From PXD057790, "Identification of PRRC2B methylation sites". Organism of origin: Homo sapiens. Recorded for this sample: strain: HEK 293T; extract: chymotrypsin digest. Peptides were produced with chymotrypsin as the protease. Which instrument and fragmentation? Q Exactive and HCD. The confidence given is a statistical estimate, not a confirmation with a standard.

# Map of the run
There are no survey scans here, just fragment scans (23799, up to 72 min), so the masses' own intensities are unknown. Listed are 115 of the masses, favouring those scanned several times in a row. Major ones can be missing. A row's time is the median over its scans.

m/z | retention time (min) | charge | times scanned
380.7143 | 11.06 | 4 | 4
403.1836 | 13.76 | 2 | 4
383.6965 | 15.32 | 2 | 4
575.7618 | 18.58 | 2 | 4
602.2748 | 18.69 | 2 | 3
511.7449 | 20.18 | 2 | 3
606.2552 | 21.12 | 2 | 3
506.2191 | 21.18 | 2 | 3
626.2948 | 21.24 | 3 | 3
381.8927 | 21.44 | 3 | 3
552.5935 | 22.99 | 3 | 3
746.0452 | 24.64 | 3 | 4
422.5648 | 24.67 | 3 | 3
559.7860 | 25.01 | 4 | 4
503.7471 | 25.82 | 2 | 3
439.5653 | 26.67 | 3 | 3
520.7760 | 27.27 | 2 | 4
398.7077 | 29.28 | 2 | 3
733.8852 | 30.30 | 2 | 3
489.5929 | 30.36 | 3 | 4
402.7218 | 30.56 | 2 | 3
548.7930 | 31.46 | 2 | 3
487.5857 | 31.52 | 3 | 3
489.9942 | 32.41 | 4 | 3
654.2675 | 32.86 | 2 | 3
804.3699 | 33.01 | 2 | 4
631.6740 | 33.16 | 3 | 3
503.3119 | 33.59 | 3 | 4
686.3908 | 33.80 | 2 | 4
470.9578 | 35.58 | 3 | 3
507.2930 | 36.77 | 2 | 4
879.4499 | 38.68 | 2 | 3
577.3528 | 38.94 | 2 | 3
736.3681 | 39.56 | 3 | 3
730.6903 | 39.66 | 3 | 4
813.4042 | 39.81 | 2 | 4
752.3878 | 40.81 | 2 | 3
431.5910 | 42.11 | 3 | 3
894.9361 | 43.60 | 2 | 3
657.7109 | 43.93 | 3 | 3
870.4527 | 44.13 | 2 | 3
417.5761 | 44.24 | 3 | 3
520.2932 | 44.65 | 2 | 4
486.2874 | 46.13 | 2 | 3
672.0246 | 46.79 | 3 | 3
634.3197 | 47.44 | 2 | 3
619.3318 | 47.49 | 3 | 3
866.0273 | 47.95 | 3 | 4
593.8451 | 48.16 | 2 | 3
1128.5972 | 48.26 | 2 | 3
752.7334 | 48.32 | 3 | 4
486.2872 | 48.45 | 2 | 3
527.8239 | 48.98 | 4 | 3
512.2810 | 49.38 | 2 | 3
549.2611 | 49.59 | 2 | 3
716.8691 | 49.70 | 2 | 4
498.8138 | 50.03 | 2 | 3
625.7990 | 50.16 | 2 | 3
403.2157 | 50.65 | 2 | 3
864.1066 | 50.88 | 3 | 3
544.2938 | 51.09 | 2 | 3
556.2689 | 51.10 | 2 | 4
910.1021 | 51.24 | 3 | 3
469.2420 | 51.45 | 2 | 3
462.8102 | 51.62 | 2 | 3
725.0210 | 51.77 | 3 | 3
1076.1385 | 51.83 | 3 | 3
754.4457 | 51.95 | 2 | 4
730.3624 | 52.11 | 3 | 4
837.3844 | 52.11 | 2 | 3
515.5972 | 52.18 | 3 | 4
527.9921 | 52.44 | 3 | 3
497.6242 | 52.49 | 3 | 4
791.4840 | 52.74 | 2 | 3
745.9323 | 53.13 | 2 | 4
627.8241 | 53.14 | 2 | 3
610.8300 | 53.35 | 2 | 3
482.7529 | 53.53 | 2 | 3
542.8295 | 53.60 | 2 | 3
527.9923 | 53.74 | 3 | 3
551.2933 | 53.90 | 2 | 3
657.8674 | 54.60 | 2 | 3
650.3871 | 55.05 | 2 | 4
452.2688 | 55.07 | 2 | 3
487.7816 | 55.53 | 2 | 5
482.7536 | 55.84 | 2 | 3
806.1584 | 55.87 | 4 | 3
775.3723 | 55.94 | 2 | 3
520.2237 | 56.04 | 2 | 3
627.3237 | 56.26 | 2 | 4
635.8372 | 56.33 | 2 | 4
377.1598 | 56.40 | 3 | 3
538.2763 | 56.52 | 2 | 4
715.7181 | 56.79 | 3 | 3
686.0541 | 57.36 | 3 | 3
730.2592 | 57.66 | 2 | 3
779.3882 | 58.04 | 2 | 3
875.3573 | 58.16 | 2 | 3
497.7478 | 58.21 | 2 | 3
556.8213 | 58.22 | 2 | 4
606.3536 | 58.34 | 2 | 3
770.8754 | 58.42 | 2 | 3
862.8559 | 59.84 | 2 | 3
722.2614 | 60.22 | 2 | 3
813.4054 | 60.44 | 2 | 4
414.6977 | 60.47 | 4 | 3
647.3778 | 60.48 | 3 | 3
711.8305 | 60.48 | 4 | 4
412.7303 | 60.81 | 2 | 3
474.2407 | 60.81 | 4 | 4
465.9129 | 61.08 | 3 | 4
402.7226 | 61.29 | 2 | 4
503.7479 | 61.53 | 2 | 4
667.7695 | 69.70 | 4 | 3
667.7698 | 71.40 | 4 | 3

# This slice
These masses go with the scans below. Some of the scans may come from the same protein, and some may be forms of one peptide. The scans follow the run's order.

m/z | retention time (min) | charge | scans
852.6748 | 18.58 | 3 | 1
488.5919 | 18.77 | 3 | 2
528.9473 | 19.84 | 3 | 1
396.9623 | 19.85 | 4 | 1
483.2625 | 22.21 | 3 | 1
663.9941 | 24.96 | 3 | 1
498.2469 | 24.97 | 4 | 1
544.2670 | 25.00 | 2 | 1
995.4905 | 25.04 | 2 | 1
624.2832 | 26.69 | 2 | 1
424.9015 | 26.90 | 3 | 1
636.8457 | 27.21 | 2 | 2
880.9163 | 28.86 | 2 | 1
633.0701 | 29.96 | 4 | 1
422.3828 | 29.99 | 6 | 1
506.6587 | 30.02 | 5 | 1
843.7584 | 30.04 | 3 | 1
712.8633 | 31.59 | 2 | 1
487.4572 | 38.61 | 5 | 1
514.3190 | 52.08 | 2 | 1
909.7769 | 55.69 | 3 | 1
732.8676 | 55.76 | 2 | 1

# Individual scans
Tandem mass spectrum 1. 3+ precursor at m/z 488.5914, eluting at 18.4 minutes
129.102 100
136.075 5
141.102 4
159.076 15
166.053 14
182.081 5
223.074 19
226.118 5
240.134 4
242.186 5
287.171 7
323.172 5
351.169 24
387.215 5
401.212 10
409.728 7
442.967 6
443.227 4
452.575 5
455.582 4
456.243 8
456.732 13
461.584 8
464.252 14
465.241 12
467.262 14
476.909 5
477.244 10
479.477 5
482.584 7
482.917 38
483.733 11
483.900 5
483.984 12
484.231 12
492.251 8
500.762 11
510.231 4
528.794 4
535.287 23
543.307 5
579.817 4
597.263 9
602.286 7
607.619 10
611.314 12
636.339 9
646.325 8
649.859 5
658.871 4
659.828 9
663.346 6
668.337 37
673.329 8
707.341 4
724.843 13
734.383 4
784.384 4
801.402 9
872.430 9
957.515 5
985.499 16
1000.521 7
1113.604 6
Proposed sequence: KNTRETAQAIKGM(ox) - firm, 99%
Explained peaks: y1 +M(ox) at 166.053, y2 +G at 223.074, y3 +K at 351.169, y4 +I at 464.252, y5 +A at 535.287, y6 +Q at 663.346, y7 +A at 734.383, y11^2+ at 611.314, y12^2+ +N at 668.337, b7^2+ at 401.212, b8^2+ +Q at 465.241, b9 +A at 1000.521, b9^2+ at 500.762, b10 +I at 1113.604, b12^2+ +KG at 649.859, y2-CH4SO at 159.076, y3-CH4SO at 287.171, y6-NH3 at 646.325, y12-CH4SO^2+ at 636.339, y12-NH3^2+ at 659.828, b2-NH3 at 226.118, b7-NH3 at 784.384, b8-NH3^2+ at 456.732, b9-NH3^2+ at 492.251, p-CH4SO^3+ at 467.262, p-H2O^3+ at 482.584, p-NH3^3+ at 482.917, IK internal at 242.186

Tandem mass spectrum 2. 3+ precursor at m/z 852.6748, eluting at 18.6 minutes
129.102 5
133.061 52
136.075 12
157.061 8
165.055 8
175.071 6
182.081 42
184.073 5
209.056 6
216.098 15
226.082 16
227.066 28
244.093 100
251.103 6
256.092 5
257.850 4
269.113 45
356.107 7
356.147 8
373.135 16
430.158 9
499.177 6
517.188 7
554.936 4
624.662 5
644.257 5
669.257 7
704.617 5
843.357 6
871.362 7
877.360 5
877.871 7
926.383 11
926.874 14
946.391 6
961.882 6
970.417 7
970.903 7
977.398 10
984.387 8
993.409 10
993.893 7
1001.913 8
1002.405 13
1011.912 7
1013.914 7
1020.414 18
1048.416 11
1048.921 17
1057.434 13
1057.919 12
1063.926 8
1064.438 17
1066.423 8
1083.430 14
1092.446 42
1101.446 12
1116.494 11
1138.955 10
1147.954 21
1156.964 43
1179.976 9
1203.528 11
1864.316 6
Proposed sequence: DQEGSSTGQSSSHGQHGSGSSQSSSY - firm, 99%
Explained peaks: y1 +Y at 182.081, y2 +S at 269.113, y3 +S at 356.147, y10 at 946.391, y11 +H at 1083.430, y19^2+ at 926.383, y21^2+ +ST at 1020.414, y22^2+ +S at 1063.926, y23^2+ +G at 1092.446, y24^2+ +E at 1156.964, b2 +DQ at 244.093, b3 +E at 373.135, b4 +G at 430.158, b5 +S at 517.188, b10 at 977.398, b21^2+ at 993.409, b22^2+ +Q at 1057.434, y2-H2O at 251.103, y11-NH3 at 1066.423, y21-NH3^2+ at 1011.912, y24-H2O^2+ at 1147.954, b2-H2O at 226.082, b2-NH3 at 227.066, b3-NH3 at 356.107, b5-H2O at 499.177, b21-H2O^2+ at 984.387, b22-H2O^2+ at 1048.416, b22-NH3^2+ at 1048.921, a2 at 216.098, SS-H2O internal at 157.061, SS internal at 175.071, imm. Y at 136.075

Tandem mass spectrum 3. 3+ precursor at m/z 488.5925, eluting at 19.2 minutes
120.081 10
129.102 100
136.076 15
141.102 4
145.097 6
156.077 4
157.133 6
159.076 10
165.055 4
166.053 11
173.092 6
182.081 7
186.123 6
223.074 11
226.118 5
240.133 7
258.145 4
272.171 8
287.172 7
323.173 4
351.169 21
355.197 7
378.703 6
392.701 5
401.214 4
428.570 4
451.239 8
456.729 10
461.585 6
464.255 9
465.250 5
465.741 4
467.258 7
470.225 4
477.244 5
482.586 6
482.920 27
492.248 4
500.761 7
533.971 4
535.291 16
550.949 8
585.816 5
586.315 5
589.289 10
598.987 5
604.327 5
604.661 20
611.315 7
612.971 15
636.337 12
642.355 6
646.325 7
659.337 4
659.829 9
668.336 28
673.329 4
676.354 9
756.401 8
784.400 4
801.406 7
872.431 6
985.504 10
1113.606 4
The same precursor as scan 1. Shared peaks include that scan's b10, y1, y2, y3, y4, y5, y11^2+ and y12^2+.
Proposed sequence: KNTRETAQAIKGM(ox) - firm, 99%
Explained peaks: y1 +M(ox) at 166.053, y2 +G at 223.074, y3 +K at 351.169, y4 +I at 464.255, y5 +A at 535.291, y11^2+ at 611.315, y12^2+ +N at 668.336, b7^2+ at 401.214, b9^2+ +QA at 500.761, b10 +I at 1113.606, y2-CH4SO at 159.076, y3-CH4SO at 287.172, y6-NH3 at 646.325, y12-CH4SO^2+ at 636.337, y12-H2O^2+ at 659.337, y12-NH3^2+ at 659.829, b2-NH3 at 226.118, b7-NH3 at 784.400, b7-NH3^2+ at 392.701, b8-NH3^2+ at 456.729, b9-NH3^2+ at 492.248, p-CH4SO^3+ at 467.258, p-H2O^3+ at 482.586, p-NH3^3+ at 482.920

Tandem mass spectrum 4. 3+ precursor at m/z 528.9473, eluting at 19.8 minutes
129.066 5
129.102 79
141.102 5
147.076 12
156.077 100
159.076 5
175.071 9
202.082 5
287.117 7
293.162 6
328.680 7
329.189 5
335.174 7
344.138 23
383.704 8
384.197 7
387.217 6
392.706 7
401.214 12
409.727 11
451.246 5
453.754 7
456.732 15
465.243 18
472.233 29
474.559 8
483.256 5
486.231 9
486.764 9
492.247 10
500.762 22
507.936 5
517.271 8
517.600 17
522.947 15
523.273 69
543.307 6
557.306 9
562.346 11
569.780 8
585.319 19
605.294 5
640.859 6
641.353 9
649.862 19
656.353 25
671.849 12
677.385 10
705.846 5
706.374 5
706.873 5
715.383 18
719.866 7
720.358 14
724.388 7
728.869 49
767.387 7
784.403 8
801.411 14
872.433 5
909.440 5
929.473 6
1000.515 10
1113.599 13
Compared with scan 3, the neutral mass is about 121.06 Da heavier. Shared peaks include that scan's b7^2+, b9^2+ and b10. Moved by the same mass: scan 3's y1 to 287.117 (y2 here), y2 to 344.138 (y3 here), y3 to 472.233 (y4 here), y4 to 585.319 (y5 here), y5 to 656.353 (y6 here).
Proposed sequence: KNTRETAQAIKGMH - firm, 99%
Explained peaks: y1 +H at 156.077, y2 +M at 287.117, y3 +G at 344.138, y4 +K at 472.233, y5 +I at 585.319, y5^2+ at 293.162, y6 +A at 656.353, y6^2+ at 328.680, y7^2+ +Q at 392.706, y12^2+ at 671.849, y13^2+ +N at 728.869, b7^2+ at 401.214, b8 +Q at 929.473, b8^2+ at 465.243, b9 +A at 1000.515, b9^2+ at 500.762, b10 +I at 1113.599, b10^2+ at 557.306, b12^2+ +KG at 649.862, b13^2+ +M at 715.383, y7-NH3 at 767.387, y7-NH3^2+ at 384.197, y13-H2O^2+ at 719.866, y13-NH3^2+ at 720.358, b8-NH3^2+ at 456.732, b9-NH3^2+ at 492.247, b12-H2O^2+ at 640.859, b12-NH3^2+ at 641.353, b13-H2O^2+ at 706.374, b13-NH3^2+ at 706.873, p-H2O^3+ at 522.947, p-NH3^3+ at 523.273

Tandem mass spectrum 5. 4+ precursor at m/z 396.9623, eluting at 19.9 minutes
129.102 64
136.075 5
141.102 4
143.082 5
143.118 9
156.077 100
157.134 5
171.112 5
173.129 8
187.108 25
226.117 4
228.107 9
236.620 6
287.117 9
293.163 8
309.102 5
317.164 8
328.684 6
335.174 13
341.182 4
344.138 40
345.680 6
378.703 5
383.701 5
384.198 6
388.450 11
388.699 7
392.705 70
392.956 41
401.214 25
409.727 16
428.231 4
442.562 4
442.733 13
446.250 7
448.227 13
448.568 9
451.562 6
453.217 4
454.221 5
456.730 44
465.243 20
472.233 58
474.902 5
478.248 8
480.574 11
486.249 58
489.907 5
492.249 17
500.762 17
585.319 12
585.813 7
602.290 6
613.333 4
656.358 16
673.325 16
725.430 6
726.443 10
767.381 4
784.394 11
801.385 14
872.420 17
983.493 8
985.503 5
Same neutral mass as scan 4, at another charge and at about the same time. Recurring here: that scan's y1, y2, y3, y4, y5, y5^2+, y6 and y6^2+.
Proposed sequence: KNTRETAQAIKGMH - firm, 99%
Explained peaks: y1 +H at 156.077, y2 +M at 287.117, y3 +G at 344.138, y4 +K at 472.233, y4^2+ at 236.620, y5 +I at 585.319, y5^2+ at 293.163, y6 +A at 656.358, y6^2+ at 328.684, y8^2+ +AQ at 428.231, y13^3+ at 486.249, b7^2+ at 401.214, b8^2+ +Q at 465.243, b9^2+ +A at 500.762, y4-H2O at 454.221, y4-NH3^2+ at 228.107, y7-NH3 at 767.381, y7-NH3^2+ at 384.198, b2-NH3 at 226.117, b7-NH3 at 784.394, b8-NH3^2+ at 456.730, b9-NH3 at 983.493, b9-NH3^2+ at 492.249, KGM internal at 317.164

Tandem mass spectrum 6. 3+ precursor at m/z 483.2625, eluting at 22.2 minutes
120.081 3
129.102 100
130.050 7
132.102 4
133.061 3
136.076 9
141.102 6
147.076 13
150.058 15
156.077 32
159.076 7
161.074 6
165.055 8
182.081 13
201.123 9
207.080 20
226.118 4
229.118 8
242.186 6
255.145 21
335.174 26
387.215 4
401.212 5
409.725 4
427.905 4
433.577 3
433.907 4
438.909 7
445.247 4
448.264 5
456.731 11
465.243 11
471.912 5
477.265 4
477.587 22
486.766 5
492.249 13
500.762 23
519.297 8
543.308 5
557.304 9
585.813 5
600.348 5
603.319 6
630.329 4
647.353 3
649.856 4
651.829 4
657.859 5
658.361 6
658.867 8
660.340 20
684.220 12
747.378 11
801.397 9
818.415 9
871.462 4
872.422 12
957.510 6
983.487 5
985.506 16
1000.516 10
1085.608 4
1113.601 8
Relative to scan 1, this peptide measures about 15.99 Da lighter. Recurring here: scan 1's b7^2+, b8^2+, b9, b9^2+, b10 and b12^2+. Shifted by that mass, divided by the ion's charge: that scan's y3 to 335.174, y5 to 519.297, y6 to 647.353, y11^2+ to 603.319, y12^2+ to 660.340.
Proposed sequence: KNTRETAQAIKGM - firm, 99%
Explained peaks: y1 +M at 150.058, y2 +G at 207.080, y3 +K at 335.174, y5 +AI at 519.297, y6 +Q at 647.353, y11^2+ at 603.319, y12^2+ +N at 660.340, b7^2+ at 401.212, b8^2+ +Q at 465.243, b9 +A at 1000.516, b9^2+ at 500.762, b10 +I at 1113.601, b10^2+ at 557.304, b12^2+ +KG at 649.856, y6-NH3 at 630.329, y12-NH3^2+ at 651.829, b2-NH3 at 226.118, b8-NH3^2+ at 456.731, b9-NH3 at 983.487, b9-NH3^2+ at 492.249, a10 at 1085.608, p-NH3^3+ at 477.587

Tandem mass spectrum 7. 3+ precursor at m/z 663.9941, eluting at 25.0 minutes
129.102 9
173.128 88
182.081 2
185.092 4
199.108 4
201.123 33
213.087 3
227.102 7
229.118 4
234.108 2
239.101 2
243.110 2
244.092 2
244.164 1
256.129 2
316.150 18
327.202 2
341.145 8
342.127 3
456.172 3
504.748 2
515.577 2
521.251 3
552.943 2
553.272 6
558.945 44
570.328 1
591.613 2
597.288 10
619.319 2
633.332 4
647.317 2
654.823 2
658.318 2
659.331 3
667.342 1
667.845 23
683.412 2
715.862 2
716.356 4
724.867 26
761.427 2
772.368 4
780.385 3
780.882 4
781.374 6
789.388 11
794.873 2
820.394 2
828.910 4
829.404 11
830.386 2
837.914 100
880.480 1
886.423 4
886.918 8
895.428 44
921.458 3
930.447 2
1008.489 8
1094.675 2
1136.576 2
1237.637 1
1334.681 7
Proposed sequence: SLDPENPTKSC(cam)KSRGSNL - firm, 99%
Explained peaks: y6 at 633.332, y7 +K at 761.427, y8 +C(cam) at 921.458, y9 +S at 1008.489, y9^2+ at 504.748, y10 +K at 1136.576, y11 +T at 1237.637, y11^2+ at 619.319, y12 +P at 1334.681, y12^2+ at 667.845, y13^2+ +N at 724.867, y14^2+ +E at 789.388, y15^2+ +P at 837.914, y15^3+ at 558.945, y16^2+ +D at 895.428, y16^3+ at 597.288, b2 +SL at 201.123, b3 +D at 316.150, b15^2+ at 829.404, y2-NH3 at 229.118, y12-NH3^2+ at 659.331, y13-H2O^2+ at 715.862, y13-NH3^2+ at 716.356, y14-H2O^2+ at 780.385, y14-NH3^2+ at 780.882, y15-H2O^2+ at 828.910, y16-H2O^2+ at 886.423, y16-NH3^2+ at 886.918, b15-H2O^2+ at 820.394, a2 at 173.128, p-NH3^3+ at 658.318, DP-CO internal at 185.092, PT internal at 199.108, DP internal at 213.087, PE internal at 227.102, EN internal at 244.092, PTK internal at 327.202, PEN internal at 341.145, DPE internal at 342.127, DPEN internal at 456.172, PENPTK internal at 667.342

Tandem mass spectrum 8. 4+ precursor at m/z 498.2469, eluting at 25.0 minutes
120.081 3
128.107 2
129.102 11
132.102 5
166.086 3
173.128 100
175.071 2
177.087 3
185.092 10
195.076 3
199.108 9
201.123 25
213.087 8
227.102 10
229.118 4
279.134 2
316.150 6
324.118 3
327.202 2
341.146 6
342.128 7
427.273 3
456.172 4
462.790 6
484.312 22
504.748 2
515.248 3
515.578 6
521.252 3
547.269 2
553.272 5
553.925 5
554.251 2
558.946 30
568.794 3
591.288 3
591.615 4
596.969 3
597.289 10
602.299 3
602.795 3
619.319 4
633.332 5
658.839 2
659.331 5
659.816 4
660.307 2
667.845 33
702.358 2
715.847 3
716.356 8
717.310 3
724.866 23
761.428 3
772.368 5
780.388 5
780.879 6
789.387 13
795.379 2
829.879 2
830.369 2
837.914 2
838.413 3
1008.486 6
The same neutral mass as scan 7, in a different charge state and at about the same time. Shared peaks include scan 7's y9^2+, y11^2+, y12^2+, y13^2+, y14^2+, y15^2+, y15^3+ and y16^3+.
Proposed sequence: SLDPENPTKSC(cam)KSRGSNL - firm, 99%
Explained peaks: y1 +L at 132.102, y6 at 633.332, y7 +K at 761.428, y9 +SC(cam) at 1008.486, y9^2+ at 504.748, y10^2+ +K at 568.794, y11^2+ +T at 619.319, y12^2+ +P at 667.845, y13^2+ +N at 724.866, y14^2+ +E at 789.387, y15^2+ +P at 837.914, y15^3+ at 558.946, y16^3+ +D at 597.289, b2 +SL at 201.123, b3 +D at 316.150, b15^3+ at 553.272, y2-NH3 at 229.118, y12-H2O^2+ at 658.839, y12-NH3^2+ at 659.331, y13-NH3^2+ at 716.356, y14-H2O^2+ at 780.388, y14-NH3^2+ at 780.879, a2 at 173.128, DP-CO internal at 185.092, PT internal at 199.108, DP internal at 213.087, PE internal at 227.102, DPE-H2O internal at 324.118, PTK internal at 327.202, PEN internal at 341.146, DPE internal at 342.128, DPEN internal at 456.172, PTKSC(cam)K internal at 702.358, y15^2+ iso1 at 838.413

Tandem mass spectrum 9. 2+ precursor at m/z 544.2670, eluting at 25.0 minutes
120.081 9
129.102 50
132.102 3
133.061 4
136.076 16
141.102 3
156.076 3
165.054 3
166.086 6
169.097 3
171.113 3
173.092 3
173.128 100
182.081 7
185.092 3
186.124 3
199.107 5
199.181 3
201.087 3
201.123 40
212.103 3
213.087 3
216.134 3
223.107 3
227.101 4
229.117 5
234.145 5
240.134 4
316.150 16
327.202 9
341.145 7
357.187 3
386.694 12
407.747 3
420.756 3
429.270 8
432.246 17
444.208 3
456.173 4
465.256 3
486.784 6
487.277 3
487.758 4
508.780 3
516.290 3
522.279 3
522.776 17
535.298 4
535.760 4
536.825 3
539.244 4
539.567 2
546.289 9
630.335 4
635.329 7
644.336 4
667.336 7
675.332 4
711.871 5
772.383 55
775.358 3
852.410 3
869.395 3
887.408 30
Against scan 8, this peptide measures about 902.44 Da lighter. Recurring here: that scan's b2 and b3. Shifted by that mass, divided by the ion's charge: that scan's y15^2+ to 386.694 (y7^2+ here).
Proposed sequence: SLDPENPTKS - firm, 99%
Explained peaks: y2 +KS at 234.145, y4 +PT at 432.246, y5 +N at 546.289, y6 +E at 675.332, y7 +P at 772.383, y7^2+ at 386.694, y8 +D at 887.408, y8^2+ at 444.208, b2 +SL at 201.123, b3 +D at 316.150, y2-H2O at 216.134, y8-H2O at 869.395, a2 at 173.128, PT-CO internal at 171.113, DP-CO internal at 185.092, PT internal at 199.107, NP internal at 212.103, DP internal at 213.087, PE internal at 227.101, LD internal at 229.117, PTK internal at 327.202, PEN internal at 341.145, DPEN internal at 456.173, PENPT internal at 539.244, PENPTK internal at 667.336

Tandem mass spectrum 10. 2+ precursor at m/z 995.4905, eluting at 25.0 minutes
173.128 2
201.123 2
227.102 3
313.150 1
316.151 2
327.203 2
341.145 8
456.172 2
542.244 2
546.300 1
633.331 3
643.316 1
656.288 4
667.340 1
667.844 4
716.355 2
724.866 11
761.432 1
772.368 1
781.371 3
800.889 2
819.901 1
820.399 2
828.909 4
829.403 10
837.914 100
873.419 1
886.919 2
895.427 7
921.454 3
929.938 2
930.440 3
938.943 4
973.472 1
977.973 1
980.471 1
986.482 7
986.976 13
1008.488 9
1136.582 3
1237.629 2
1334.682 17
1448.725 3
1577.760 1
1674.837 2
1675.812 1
The same neutral mass as scan 7, at another charge and at about the same time. Shared peaks include that scan's y9, y10, y11, y12, y12^2+, y13^2+, y15^2+ and y16^2+.
Proposed sequence: SLDPENPTKSC(cam)KSRGSNL - firm, 99%
Explained peaks: y5 at 546.300, y6 +S at 633.331, y7 +K at 761.432, y8 +C(cam) at 921.454, y9 +S at 1008.488, y10 +K at 1136.582, y11 +T at 1237.629, y12 +P at 1334.682, y12^2+ at 667.844, y13 +N at 1448.725, y13^2+ at 724.866, y14 +E at 1577.760, y15^2+ +P at 837.914, y16^2+ +D at 895.427, b2 +SL at 201.123, b3 +D at 316.151, b5 +PE at 542.244, b6 +N at 656.288, b14^2+ at 800.889, b15^2+ +G at 829.403, b17^2+ +SN at 929.938, y13-NH3^2+ at 716.355, y15-H2O^2+ at 828.909, y16-NH3^2+ at 886.919, b15-H2O^2+ at 820.399, a2 at 173.128, p-H2O^2+ at 986.482, p-NH3^2+ at 986.976, PE internal at 227.102, NPT internal at 313.150, PTK internal at 327.203, PEN internal at 341.145, DPEN internal at 456.172, PENPTK internal at 667.340, b17^2+ iso1 at 930.440

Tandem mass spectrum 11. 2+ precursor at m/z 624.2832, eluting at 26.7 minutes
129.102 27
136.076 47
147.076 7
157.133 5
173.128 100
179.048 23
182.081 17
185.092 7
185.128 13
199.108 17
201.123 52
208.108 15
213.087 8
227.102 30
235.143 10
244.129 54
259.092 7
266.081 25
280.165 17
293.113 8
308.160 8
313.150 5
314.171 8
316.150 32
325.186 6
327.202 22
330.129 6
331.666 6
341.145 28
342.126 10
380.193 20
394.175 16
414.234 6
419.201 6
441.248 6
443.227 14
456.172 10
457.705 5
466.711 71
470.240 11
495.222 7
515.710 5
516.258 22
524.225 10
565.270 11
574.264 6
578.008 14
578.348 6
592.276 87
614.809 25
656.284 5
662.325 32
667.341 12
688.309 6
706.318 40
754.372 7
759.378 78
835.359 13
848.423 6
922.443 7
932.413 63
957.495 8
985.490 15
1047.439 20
Against scan 9, this peptide measures about 160.03 Da heavier. Shared peaks include that scan's b2 and b3. Shifted by that mass: scan 9's y2 to 394.175 (y3 here), y4 to 592.276 (y5 here), y5 to 706.318 (y6 here), y6 to 835.359 (y7 here), y7 to 932.413 (y8 here).
Proposed sequence: SLDPENPTKSC(cam) - firm, 99%
Explained peaks: y1 +C(cam) at 179.048, y2 +S at 266.081, y3 +K at 394.175, y4 +T at 495.222, y5 +P at 592.276, y6 +N at 706.318, y7 +E at 835.359, y8 +P at 932.413, y8^2+ at 466.711, y9 +D at 1047.439, y9^2+ at 524.225, b2 +SL at 201.123, b3 +D at 316.150, b6 +PEN at 656.284, y5-H2O at 574.264, y6-H2O at 688.309, y8-H2O^2+ at 457.705, y9-NH3^2+ at 515.710, a2 at 173.128, DP-CO internal at 185.092, PT internal at 199.108, DP internal at 213.087, PE internal at 227.102, NPT internal at 313.150, PTK internal at 327.202, PEN internal at 341.145, DPE internal at 342.126, PTKS internal at 414.234, NPTK internal at 441.248, DPEN internal at 456.172, PENPTK internal at 667.341

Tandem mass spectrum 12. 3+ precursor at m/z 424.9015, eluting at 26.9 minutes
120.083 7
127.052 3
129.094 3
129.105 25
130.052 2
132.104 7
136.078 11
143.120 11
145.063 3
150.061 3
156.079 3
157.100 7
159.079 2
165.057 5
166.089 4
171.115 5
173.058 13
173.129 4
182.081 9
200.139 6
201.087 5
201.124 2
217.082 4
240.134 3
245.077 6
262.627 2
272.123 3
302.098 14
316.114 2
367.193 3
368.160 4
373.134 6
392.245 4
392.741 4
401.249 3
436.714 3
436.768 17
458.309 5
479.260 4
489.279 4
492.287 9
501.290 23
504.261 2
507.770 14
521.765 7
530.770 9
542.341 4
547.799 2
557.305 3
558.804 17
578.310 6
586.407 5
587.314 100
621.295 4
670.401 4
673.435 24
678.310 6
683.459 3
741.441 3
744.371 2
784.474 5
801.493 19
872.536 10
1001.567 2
Proposed sequence: VGDEAQSKRGIL - firm, 99%
Explained peaks: y1 +L at 132.104, y4 +RGI at 458.309, y5 +K at 586.407, y6 +S at 673.435, y7 +Q at 801.493, y7^2+ at 401.249, y8 +A at 872.536, y8^2+ at 436.768, y9 +E at 1001.567, y9^2+ at 501.290, y10^2+ +D at 558.804, y11^2+ +G at 587.314, b2 +VG at 157.100, b3 +D at 272.123, y7-NH3 at 784.474, y7-H2O^2+ at 392.245, y7-NH3^2+ at 392.741, y9-H2O^2+ at 492.287, y11-H2O^2+ at 578.310, a2 at 129.105, EA internal at 201.087, DE-CO internal at 217.082, DE internal at 245.077, GDE internal at 302.098, DEA internal at 316.114, GDEA internal at 373.134

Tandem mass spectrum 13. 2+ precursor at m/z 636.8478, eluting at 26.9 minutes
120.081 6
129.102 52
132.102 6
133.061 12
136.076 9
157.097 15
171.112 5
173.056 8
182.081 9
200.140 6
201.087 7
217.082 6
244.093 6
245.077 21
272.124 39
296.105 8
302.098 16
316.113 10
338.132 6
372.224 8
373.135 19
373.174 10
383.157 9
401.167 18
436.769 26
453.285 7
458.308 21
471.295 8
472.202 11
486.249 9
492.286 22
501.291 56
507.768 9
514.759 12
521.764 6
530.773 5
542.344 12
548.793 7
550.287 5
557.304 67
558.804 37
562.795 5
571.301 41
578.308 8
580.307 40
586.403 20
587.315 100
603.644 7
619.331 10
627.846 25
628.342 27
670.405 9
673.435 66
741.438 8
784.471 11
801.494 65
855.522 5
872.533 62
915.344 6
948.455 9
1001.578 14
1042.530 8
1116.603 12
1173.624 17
The same neutral mass as scan 12, in a different charge state and at about the same time. The peaks in common include that scan's y6, y7, y8, y8^2+, y9, y9^2+, y10^2+ and y11^2+.
Proposed sequence: VGDEAQSKRGIL - firm, 99%
Explained peaks: y1 +L at 132.102, y4 +RGI at 458.308, y5 +K at 586.403, y6 +S at 673.435, y7 +Q at 801.494, y8 +A at 872.533, y8^2+ at 436.769, y9 +E at 1001.578, y9^2+ at 501.291, y10 +D at 1116.603, y10^2+ at 558.804, y11 +G at 1173.624, y11^2+ at 587.315, b2 +VG at 157.097, b3 +D at 272.124, b4 +E at 401.167, b5 +A at 472.202, b9^2+ at 486.249, b10^2+ +G at 514.759, b11^2+ +I at 571.301, y7-NH3 at 784.471, y9-H2O^2+ at 492.286, y10-NH3^2+ at 550.287, y11-H2O^2+ at 578.308, b4-H2O at 383.157, a2 at 129.102, a4 at 373.174, p-H2O^2+ at 627.846, GI internal at 171.112, GD internal at 173.056, EA internal at 201.087, DE-CO internal at 217.082, DE internal at 245.077, GDE internal at 302.098, DEA internal at 316.113, GDEA internal at 373.135, p-H2O^2+ iso1 at 628.342

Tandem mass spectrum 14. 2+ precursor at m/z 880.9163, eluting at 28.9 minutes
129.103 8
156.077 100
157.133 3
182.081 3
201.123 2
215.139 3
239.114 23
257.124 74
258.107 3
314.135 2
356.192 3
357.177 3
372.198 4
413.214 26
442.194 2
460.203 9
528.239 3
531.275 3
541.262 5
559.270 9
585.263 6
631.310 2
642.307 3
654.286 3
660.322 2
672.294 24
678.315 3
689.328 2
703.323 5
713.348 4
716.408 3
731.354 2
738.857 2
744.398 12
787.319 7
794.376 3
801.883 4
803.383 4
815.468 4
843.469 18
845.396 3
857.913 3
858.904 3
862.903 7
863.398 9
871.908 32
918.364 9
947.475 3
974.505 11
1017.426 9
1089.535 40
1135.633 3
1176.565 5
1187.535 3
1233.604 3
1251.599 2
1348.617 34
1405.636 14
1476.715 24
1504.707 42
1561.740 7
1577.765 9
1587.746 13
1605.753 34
Proposed sequence: ASGRTTGIVMDSGDGVTH - firm, 99%
Explained peaks: y1 +H at 156.077, y2 +T at 257.124, y3 +V at 356.192, y4 +G at 413.214, y5 +D at 528.239, y6 +G at 585.263, y7 +S at 672.294, y8 +D at 787.319, y9 +M at 918.364, y10 +V at 1017.426, y12 +GI at 1187.535, y16^2+ at 801.883, y17^2+ +S at 845.396, b4 at 372.198, b7 +TTG at 631.310, b8 +I at 744.398, b9 +V at 843.469, b10 +M at 974.505, b11 +D at 1089.535, b12 +S at 1176.565, b14 +GD at 1348.617, b15 +G at 1405.636, b15^2+ at 703.323, b16 +V at 1504.707, b17 +T at 1605.753, b17^2+ at 803.383, y2-H2O at 239.114, y7-H2O at 654.286, b17-H2O at 1587.746, b17-H2O^2+ at 794.376, a8 at 716.408, a9 at 815.468, a16 at 1476.715, a17 at 1577.765, p-H2O^2+ at 871.908, VT internal at 201.123

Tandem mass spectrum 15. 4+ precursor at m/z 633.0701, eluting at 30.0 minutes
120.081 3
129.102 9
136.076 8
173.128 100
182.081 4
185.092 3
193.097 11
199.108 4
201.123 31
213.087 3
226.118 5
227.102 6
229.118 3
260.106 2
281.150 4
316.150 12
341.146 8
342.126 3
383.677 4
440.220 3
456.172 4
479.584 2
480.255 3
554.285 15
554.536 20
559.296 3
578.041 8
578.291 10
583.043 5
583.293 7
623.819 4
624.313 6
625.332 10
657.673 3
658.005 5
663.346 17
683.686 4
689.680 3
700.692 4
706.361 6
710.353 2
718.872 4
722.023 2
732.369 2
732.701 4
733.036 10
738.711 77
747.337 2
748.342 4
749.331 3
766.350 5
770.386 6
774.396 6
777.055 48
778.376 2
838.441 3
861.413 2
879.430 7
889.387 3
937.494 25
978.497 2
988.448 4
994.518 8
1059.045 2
Against scan 10, this peptide measures about 539.28 Da heavier. The peaks in common include that scan's b2 and b3. Moved by the same mass, divided by the ion's charge: that scan's y12^2+ to 937.494 (y16^2+ here), y13^2+ to 994.518 (y17^2+ here).
Proposed sequence: SLDPENPTKSC(cam)KSRGSNLRVHF - good, 90%
Explained peaks: y13^2+ at 774.396, y14^2+ +K at 838.441, y14^3+ at 559.296, y16^2+ +PT at 937.494, y16^3+ at 625.332, y17^2+ +N at 994.518, y17^3+ at 663.346, y18^2+ +E at 1059.045, y18^3+ at 706.361, y19^3+ +P at 738.711, y19^4+ at 554.285, y20^3+ +D at 777.055, y20^4+ at 583.043, b2 +SL at 201.123, b3 +D at 316.150, a2 at 173.128, DP-CO internal at 185.092, PT internal at 199.108, DP internal at 213.087, PE internal at 227.102, LD internal at 229.118, PEN internal at 341.146, DPEN internal at 456.172, imm. F at 120.081, y19^4+ iso1 at 554.536, y20^4+ iso1 at 583.293

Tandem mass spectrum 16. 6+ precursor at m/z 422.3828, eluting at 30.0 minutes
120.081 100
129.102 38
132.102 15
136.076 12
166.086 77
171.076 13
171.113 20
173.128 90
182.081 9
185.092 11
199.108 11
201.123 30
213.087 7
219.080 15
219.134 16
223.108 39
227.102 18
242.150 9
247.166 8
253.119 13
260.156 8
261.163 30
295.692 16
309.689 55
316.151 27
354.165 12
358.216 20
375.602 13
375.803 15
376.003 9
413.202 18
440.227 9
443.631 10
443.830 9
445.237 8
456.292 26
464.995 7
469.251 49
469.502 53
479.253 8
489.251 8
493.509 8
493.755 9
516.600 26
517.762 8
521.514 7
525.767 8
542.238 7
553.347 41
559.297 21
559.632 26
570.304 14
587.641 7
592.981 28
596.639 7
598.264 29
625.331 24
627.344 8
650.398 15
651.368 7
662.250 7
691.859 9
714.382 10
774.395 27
The same neutral mass as scan 15, at another charge and at about the same time. The peaks in common include scan 15's b2, b3, y13^2+, y14^3+ and y16^3+.
Proposed sequence: SLDPENPTKSC(cam)KSRGSNLRVHF - good, 90%
Explained peaks: y1 +F at 166.086, y13^2+ at 774.395, y13^3+ at 516.600, y14^3+ +K at 559.297, y15^3+ +T at 592.981, y16^3+ +P at 625.331, b2 +SL at 201.123, b3 +D at 316.151, b4 +P at 413.202, a2 at 173.128, imm. F at 120.081, y14^3+ iso1 at 559.632

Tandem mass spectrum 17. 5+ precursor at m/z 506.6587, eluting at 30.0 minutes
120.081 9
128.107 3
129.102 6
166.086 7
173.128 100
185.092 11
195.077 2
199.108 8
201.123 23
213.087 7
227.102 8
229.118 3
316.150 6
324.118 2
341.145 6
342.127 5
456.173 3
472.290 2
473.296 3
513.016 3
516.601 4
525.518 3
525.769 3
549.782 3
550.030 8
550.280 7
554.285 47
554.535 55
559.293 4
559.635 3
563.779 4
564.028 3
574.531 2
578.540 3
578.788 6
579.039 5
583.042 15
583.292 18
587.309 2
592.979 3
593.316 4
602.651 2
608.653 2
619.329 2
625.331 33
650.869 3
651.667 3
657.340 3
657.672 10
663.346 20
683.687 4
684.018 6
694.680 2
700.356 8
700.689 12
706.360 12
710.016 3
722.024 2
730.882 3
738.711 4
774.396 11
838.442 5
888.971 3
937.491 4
The same neutral mass as scan 16, at another charge and at about the same time. The peaks in common include scan 16's b2, b3, y1, y13^2+, y13^3+, y14^3+, y15^3+ and y16^3+.
Proposed sequence: SLDPENPTKSC(cam)KSRGSNLRVHF - firm, 99%
Explained peaks: y1 +F at 166.086, y11^2+ at 650.869, y12^2+ +C(cam) at 730.882, y13^2+ +S at 774.396, y13^3+ at 516.601, y14^2+ +K at 838.442, y14^3+ at 559.293, y15^2+ +T at 888.971, y15^3+ at 592.979, y16^2+ +P at 937.491, y16^3+ at 625.331, y17^3+ +N at 663.346, y18^3+ +E at 706.360, y19^3+ +P at 738.711, b2 +SL at 201.123, b3 +D at 316.150, b19^3+ at 710.016, a2 at 173.128, DP-CO internal at 185.092, PT internal at 199.108, DP internal at 213.087, PE internal at 227.102, LD internal at 229.118, DPE-H2O internal at 324.118, PEN internal at 341.145, DPE internal at 342.127, DPEN internal at 456.173, imm. F at 120.081, y15^3+ iso1 at 593.316

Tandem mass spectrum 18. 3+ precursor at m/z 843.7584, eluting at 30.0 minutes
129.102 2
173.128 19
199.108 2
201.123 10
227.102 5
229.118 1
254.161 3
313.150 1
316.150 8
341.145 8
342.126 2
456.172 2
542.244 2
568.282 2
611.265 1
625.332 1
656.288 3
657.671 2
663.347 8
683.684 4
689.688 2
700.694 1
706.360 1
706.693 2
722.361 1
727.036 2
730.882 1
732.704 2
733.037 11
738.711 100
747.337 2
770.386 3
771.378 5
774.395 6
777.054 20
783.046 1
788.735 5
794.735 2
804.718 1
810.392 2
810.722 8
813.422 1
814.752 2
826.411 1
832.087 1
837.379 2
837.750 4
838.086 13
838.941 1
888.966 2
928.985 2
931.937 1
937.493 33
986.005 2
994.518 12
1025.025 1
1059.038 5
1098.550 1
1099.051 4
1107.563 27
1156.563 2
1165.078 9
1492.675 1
Same neutral mass as scan 16, at another charge and at about the same time. The peaks in common include that scan's b2, b3 and y13^2+.
Proposed sequence: SLDPENPTKSC(cam)KSRGSNLRVHF - good, 90%
Explained peaks: y12^2+ at 730.882, y13^2+ +S at 774.395, y15^2+ +TK at 888.966, y16^2+ +P at 937.493, y17^2+ +N at 994.518, y18^2+ +E at 1059.038, y19^2+ +P at 1107.563, y19^3+ at 738.711, y20^2+ +D at 1165.078, y20^3+ at 777.054, y21^3+ +L at 814.752, b2 +SL at 201.123, b3 +D at 316.150, b5 +PE at 542.244, b6 +N at 656.288, y12-NH3^2+ at 722.361, y16-NH3^2+ at 928.985, y17-NH3^2+ at 986.005, y19-H2O^2+ at 1098.550, y19-NH3^2+ at 1099.051, y20-NH3^2+ at 1156.563, a2 at 173.128, p-H2O^3+ at 837.750, p-NH3^3+ at 838.086, PT internal at 199.108, PE internal at 227.102, LD internal at 229.118, NPT internal at 313.150, PEN internal at 341.145, DPEN internal at 456.172

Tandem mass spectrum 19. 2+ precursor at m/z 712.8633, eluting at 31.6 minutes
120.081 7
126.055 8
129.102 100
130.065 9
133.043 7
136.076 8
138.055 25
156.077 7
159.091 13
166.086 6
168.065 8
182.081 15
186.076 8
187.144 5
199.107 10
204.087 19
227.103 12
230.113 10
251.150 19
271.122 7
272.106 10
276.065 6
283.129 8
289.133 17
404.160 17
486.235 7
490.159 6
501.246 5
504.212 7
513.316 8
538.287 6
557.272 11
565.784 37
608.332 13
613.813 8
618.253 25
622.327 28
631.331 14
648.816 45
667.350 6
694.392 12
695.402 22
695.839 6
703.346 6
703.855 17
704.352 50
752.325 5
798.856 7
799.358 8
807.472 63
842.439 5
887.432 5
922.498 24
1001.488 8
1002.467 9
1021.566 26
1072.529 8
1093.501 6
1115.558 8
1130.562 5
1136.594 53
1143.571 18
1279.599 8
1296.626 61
Proposed sequence: KC(cam)DVDIRKDLY - firm, 99%
Explained peaks: y1 +Y at 182.081, y4 +KDL at 538.287, y5 +R at 694.392, y6 +I at 807.472, y7 +D at 922.498, y8 +V at 1021.566, y9 +D at 1136.594, y10 +C(cam) at 1296.626, y10^2+ at 648.816, b2 +KC(cam) at 289.133, b3 +D at 404.160, b5 +VD at 618.253, b7 +IR at 887.432, b9 +KD at 1130.562, b9^2+ at 565.784, b10^2+ +L at 622.327, y10-NH3 at 1279.599, b2-H2O at 271.122, b2-NH3 at 272.106, b9-NH3^2+ at 557.272, b10-NH3^2+ at 613.813, p-H2O^2+ at 703.855, p-NH3^2+ at 704.352, C(cam)D internal at 276.065, C(cam)DVD internal at 490.159, DIRK internal at 513.316, imm. C(cam) at 133.043, imm. Y at 136.076

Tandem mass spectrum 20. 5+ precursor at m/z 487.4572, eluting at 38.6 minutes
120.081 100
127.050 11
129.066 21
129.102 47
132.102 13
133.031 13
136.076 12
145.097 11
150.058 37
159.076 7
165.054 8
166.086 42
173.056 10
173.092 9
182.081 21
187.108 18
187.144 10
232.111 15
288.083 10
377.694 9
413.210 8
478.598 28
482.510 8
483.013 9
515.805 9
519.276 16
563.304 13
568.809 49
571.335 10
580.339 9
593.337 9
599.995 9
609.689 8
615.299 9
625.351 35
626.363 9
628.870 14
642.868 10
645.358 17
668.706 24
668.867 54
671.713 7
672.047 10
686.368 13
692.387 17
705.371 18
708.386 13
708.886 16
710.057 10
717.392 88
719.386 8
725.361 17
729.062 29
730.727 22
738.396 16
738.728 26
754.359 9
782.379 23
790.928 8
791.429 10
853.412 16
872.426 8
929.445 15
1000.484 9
Proposed sequence: AGDDAPRAVFPSIVGRPRHQGVM - firm, 99%
Explained peaks: y1 +M at 150.058, y9^2+ at 519.276, y10^2+ +V at 568.809, y11^2+ +I at 625.351, y12^2+ +S at 668.867, y13^2+ +P at 717.392, y13^3+ at 478.598, y14^2+ +F at 790.928, y18^3+ at 668.706, y19^3+ +A at 692.387, y20^3+ +D at 730.727, b2 +AG at 129.066, b9 at 853.412, b10 +F at 1000.484, y13-H2O^2+ at 708.386, y13-NH3^2+ at 708.886, GD internal at 173.056, GDD internal at 288.083, PRAVF internal at 571.335, imm. F at 120.081, y14^2+ iso1 at 791.429

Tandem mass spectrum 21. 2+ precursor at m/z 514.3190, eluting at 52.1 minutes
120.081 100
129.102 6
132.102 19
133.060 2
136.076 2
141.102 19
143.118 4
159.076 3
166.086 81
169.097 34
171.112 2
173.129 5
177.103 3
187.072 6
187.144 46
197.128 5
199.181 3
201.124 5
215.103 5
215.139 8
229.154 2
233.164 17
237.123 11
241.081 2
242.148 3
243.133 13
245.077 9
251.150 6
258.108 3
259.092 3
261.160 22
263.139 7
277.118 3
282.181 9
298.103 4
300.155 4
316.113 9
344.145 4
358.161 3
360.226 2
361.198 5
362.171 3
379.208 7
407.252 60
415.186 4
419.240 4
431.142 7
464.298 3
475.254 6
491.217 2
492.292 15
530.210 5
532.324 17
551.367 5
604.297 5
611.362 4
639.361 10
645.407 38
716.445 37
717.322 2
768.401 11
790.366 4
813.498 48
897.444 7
Proposed sequence: TIPAIIRPF - firm, 99%
Explained peaks: y1 +F at 166.086, y2 +P at 263.139, y3 +R at 419.240, y4 +I at 532.324, y5 +I at 645.407, y6 +A at 716.445, y7 +P at 813.498, y7^2+ at 407.252, b2 +TI at 215.139, b2-H2O at 197.128, a2 at 187.144, PA-CO internal at 141.102, PA internal at 169.097, IPA internal at 282.181, PAIIR internal at 551.367, imm. F at 120.081

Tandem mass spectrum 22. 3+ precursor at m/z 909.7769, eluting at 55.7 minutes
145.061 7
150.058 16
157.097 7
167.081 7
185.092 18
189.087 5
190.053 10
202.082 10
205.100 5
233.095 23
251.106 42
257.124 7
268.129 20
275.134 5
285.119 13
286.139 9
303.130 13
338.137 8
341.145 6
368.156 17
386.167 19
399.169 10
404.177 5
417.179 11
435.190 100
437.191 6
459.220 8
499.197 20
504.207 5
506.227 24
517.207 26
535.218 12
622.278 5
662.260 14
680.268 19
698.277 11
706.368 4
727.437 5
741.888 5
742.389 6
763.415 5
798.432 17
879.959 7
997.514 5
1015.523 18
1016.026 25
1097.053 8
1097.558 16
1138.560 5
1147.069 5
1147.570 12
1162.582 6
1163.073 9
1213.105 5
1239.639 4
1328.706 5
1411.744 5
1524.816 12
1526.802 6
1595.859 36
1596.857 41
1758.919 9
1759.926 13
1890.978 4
Proposed sequence: SGGTTMYPGIADRMQKEITALAPSTM - good, 90%
Explained peaks: y1 +M at 150.058, y2 +T at 251.106, y3 +S at 338.137, y4 +P at 435.190, y5 +A at 506.227, y19^2+ at 1015.523, y20^2+ +Y at 1097.053, y21^2+ +M at 1162.582, y22^2+ +T at 1213.105, b2 +SG at 145.061, b3 +G at 202.082, b4 +T at 303.130, b5 +T at 404.177, b6 +M at 535.218, b7 +Y at 698.277, b22^2+ at 1147.069, y2-H2O at 233.095, y4-H2O at 417.179, b4-H2O at 285.119, b5-H2O at 386.167, b6-H2O at 517.207, b7-H2O at 680.268, b22-NH3^2+ at 1138.560, a4 at 275.134, PS-CO internal at 157.097, PS-H2O internal at 167.081, PS internal at 185.092, ST internal at 189.087, PST-H2O internal at 268.129, PST internal at 286.139, y19^2+ iso1 at 1016.026, y20^2+ iso1 at 1097.558, b22^2+ iso1 at 1147.570, y21^2+ iso1 at 1163.073

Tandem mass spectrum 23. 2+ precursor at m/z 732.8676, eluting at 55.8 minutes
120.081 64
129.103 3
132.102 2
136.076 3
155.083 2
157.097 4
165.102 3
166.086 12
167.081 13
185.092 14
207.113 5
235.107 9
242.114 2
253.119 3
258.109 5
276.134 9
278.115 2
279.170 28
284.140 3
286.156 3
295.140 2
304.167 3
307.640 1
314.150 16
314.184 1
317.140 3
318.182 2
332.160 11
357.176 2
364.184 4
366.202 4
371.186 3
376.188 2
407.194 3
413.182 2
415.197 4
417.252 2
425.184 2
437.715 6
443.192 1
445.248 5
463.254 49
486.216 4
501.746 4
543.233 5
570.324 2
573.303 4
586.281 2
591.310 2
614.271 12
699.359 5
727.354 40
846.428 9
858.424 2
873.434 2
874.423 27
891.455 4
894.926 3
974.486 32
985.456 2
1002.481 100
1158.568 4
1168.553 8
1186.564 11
Proposed sequence: RC(cam)PEALFQPSFL - fair, 70%; RC(cam)PEAIFQPSFL - speculative, 30%
Explained peaks under the best match: y1 +L at 132.102, y2 +F at 279.170, y3 +S at 366.202, y4 +P at 463.254, y5 +Q at 591.310, b2 +RC(cam) at 317.140, b4 +PE at 543.233, b5 +A at 614.271, b6 +L at 727.354, b6^2+ at 364.184, b7 +F at 874.423, b7^2+ at 437.715, b8 +Q at 1002.481, b8^2+ at 501.746, b10 +PS at 1186.564, y4-H2O at 445.248, y5-H2O at 573.303, b8-NH3 at 985.456, b10-H2O at 1168.553, a6 at 699.359, a7 at 846.428, a8 at 974.486, a10 at 1158.568, PS-CO internal at 157.097, PS-H2O internal at 167.081, PS internal at 185.092, SF-CO internal at 207.113, SF internal at 235.107, FQ internal at 276.134, PSF-H2O internal at 314.150, PSF internal at 332.160, imm. F at 120.081

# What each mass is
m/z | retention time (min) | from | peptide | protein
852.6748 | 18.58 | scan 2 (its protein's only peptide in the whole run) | DQEGSSTGQSSSHGQHGSGSSQSSSY | HRNR, a contaminant (rests on one peptide)
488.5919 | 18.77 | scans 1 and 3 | KNTRETAQAIKGM(ox) | RPL17
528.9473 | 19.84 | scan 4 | KNTRETAQAIKGMH | RPL17
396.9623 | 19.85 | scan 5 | KNTRETAQAIKGMH | RPL17
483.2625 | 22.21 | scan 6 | KNTRETAQAIKGM | RPL17
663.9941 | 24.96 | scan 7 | SLDPENPTKSC(cam)KSRGSNL | RPL17
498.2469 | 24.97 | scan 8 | SLDPENPTKSC(cam)KSRGSNL | RPL17
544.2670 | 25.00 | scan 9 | SLDPENPTKS | RPL17
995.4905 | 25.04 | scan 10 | SLDPENPTKSC(cam)KSRGSNL | RPL17
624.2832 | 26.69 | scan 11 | SLDPENPTKSC(cam) | RPL17
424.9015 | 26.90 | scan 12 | VGDEAQSKRGIL | ACTG1 (or a close relative)
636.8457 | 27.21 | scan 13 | VGDEAQSKRGIL | ACTG1 (or a close relative)
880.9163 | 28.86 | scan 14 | ASGRTTGIVMDSGDGVTH | ACTG1 (or a close relative)
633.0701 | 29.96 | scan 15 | SLDPENPTKSC(cam)KSRGSNLRVHF | RPL17
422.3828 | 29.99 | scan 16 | SLDPENPTKSC(cam)KSRGSNLRVHF | RPL17
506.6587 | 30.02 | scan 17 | SLDPENPTKSC(cam)KSRGSNLRVHF | RPL17
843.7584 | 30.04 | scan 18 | SLDPENPTKSC(cam)KSRGSNLRVHF | RPL17
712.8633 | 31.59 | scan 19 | KC(cam)DVDIRKDLY | ACTG1 (or a close relative)
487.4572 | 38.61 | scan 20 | AGDDAPRAVFPSIVGRPRHQGVM | ACTG1 (or a close relative)
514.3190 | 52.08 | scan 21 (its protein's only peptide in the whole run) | TIPAIIRPF | FASTKD1 (rests on one peptide)
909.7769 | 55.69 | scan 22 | SGGTTMYPGIADRMQKEITALAPSTM | ACTG1 (or a close relative)
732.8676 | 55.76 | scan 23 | RC(cam)PEALFQPSFL (I or L uncertain) | ACTG1 (or a close relative)

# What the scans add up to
- Scans 1, 3, 4, 5, 6, 7, 8, 9, 10, 11, 15, 16, 17 and 18: 6 peptides of Large ribosomal subunit protein uL22 (RPL17, P18621). These scans cover residues 5-40 of its 184 residues.
- Scans 12, 13, 14, 19, 20, 22 and 23: 6 peptides of Actin, cytoplasmic 2 (ACTG1, P63261). These scans cover residues 22-44, 54-65, 144-161, 256-267, 284-294 and 300-325 of its 375 residues. Each could also come from a close relative.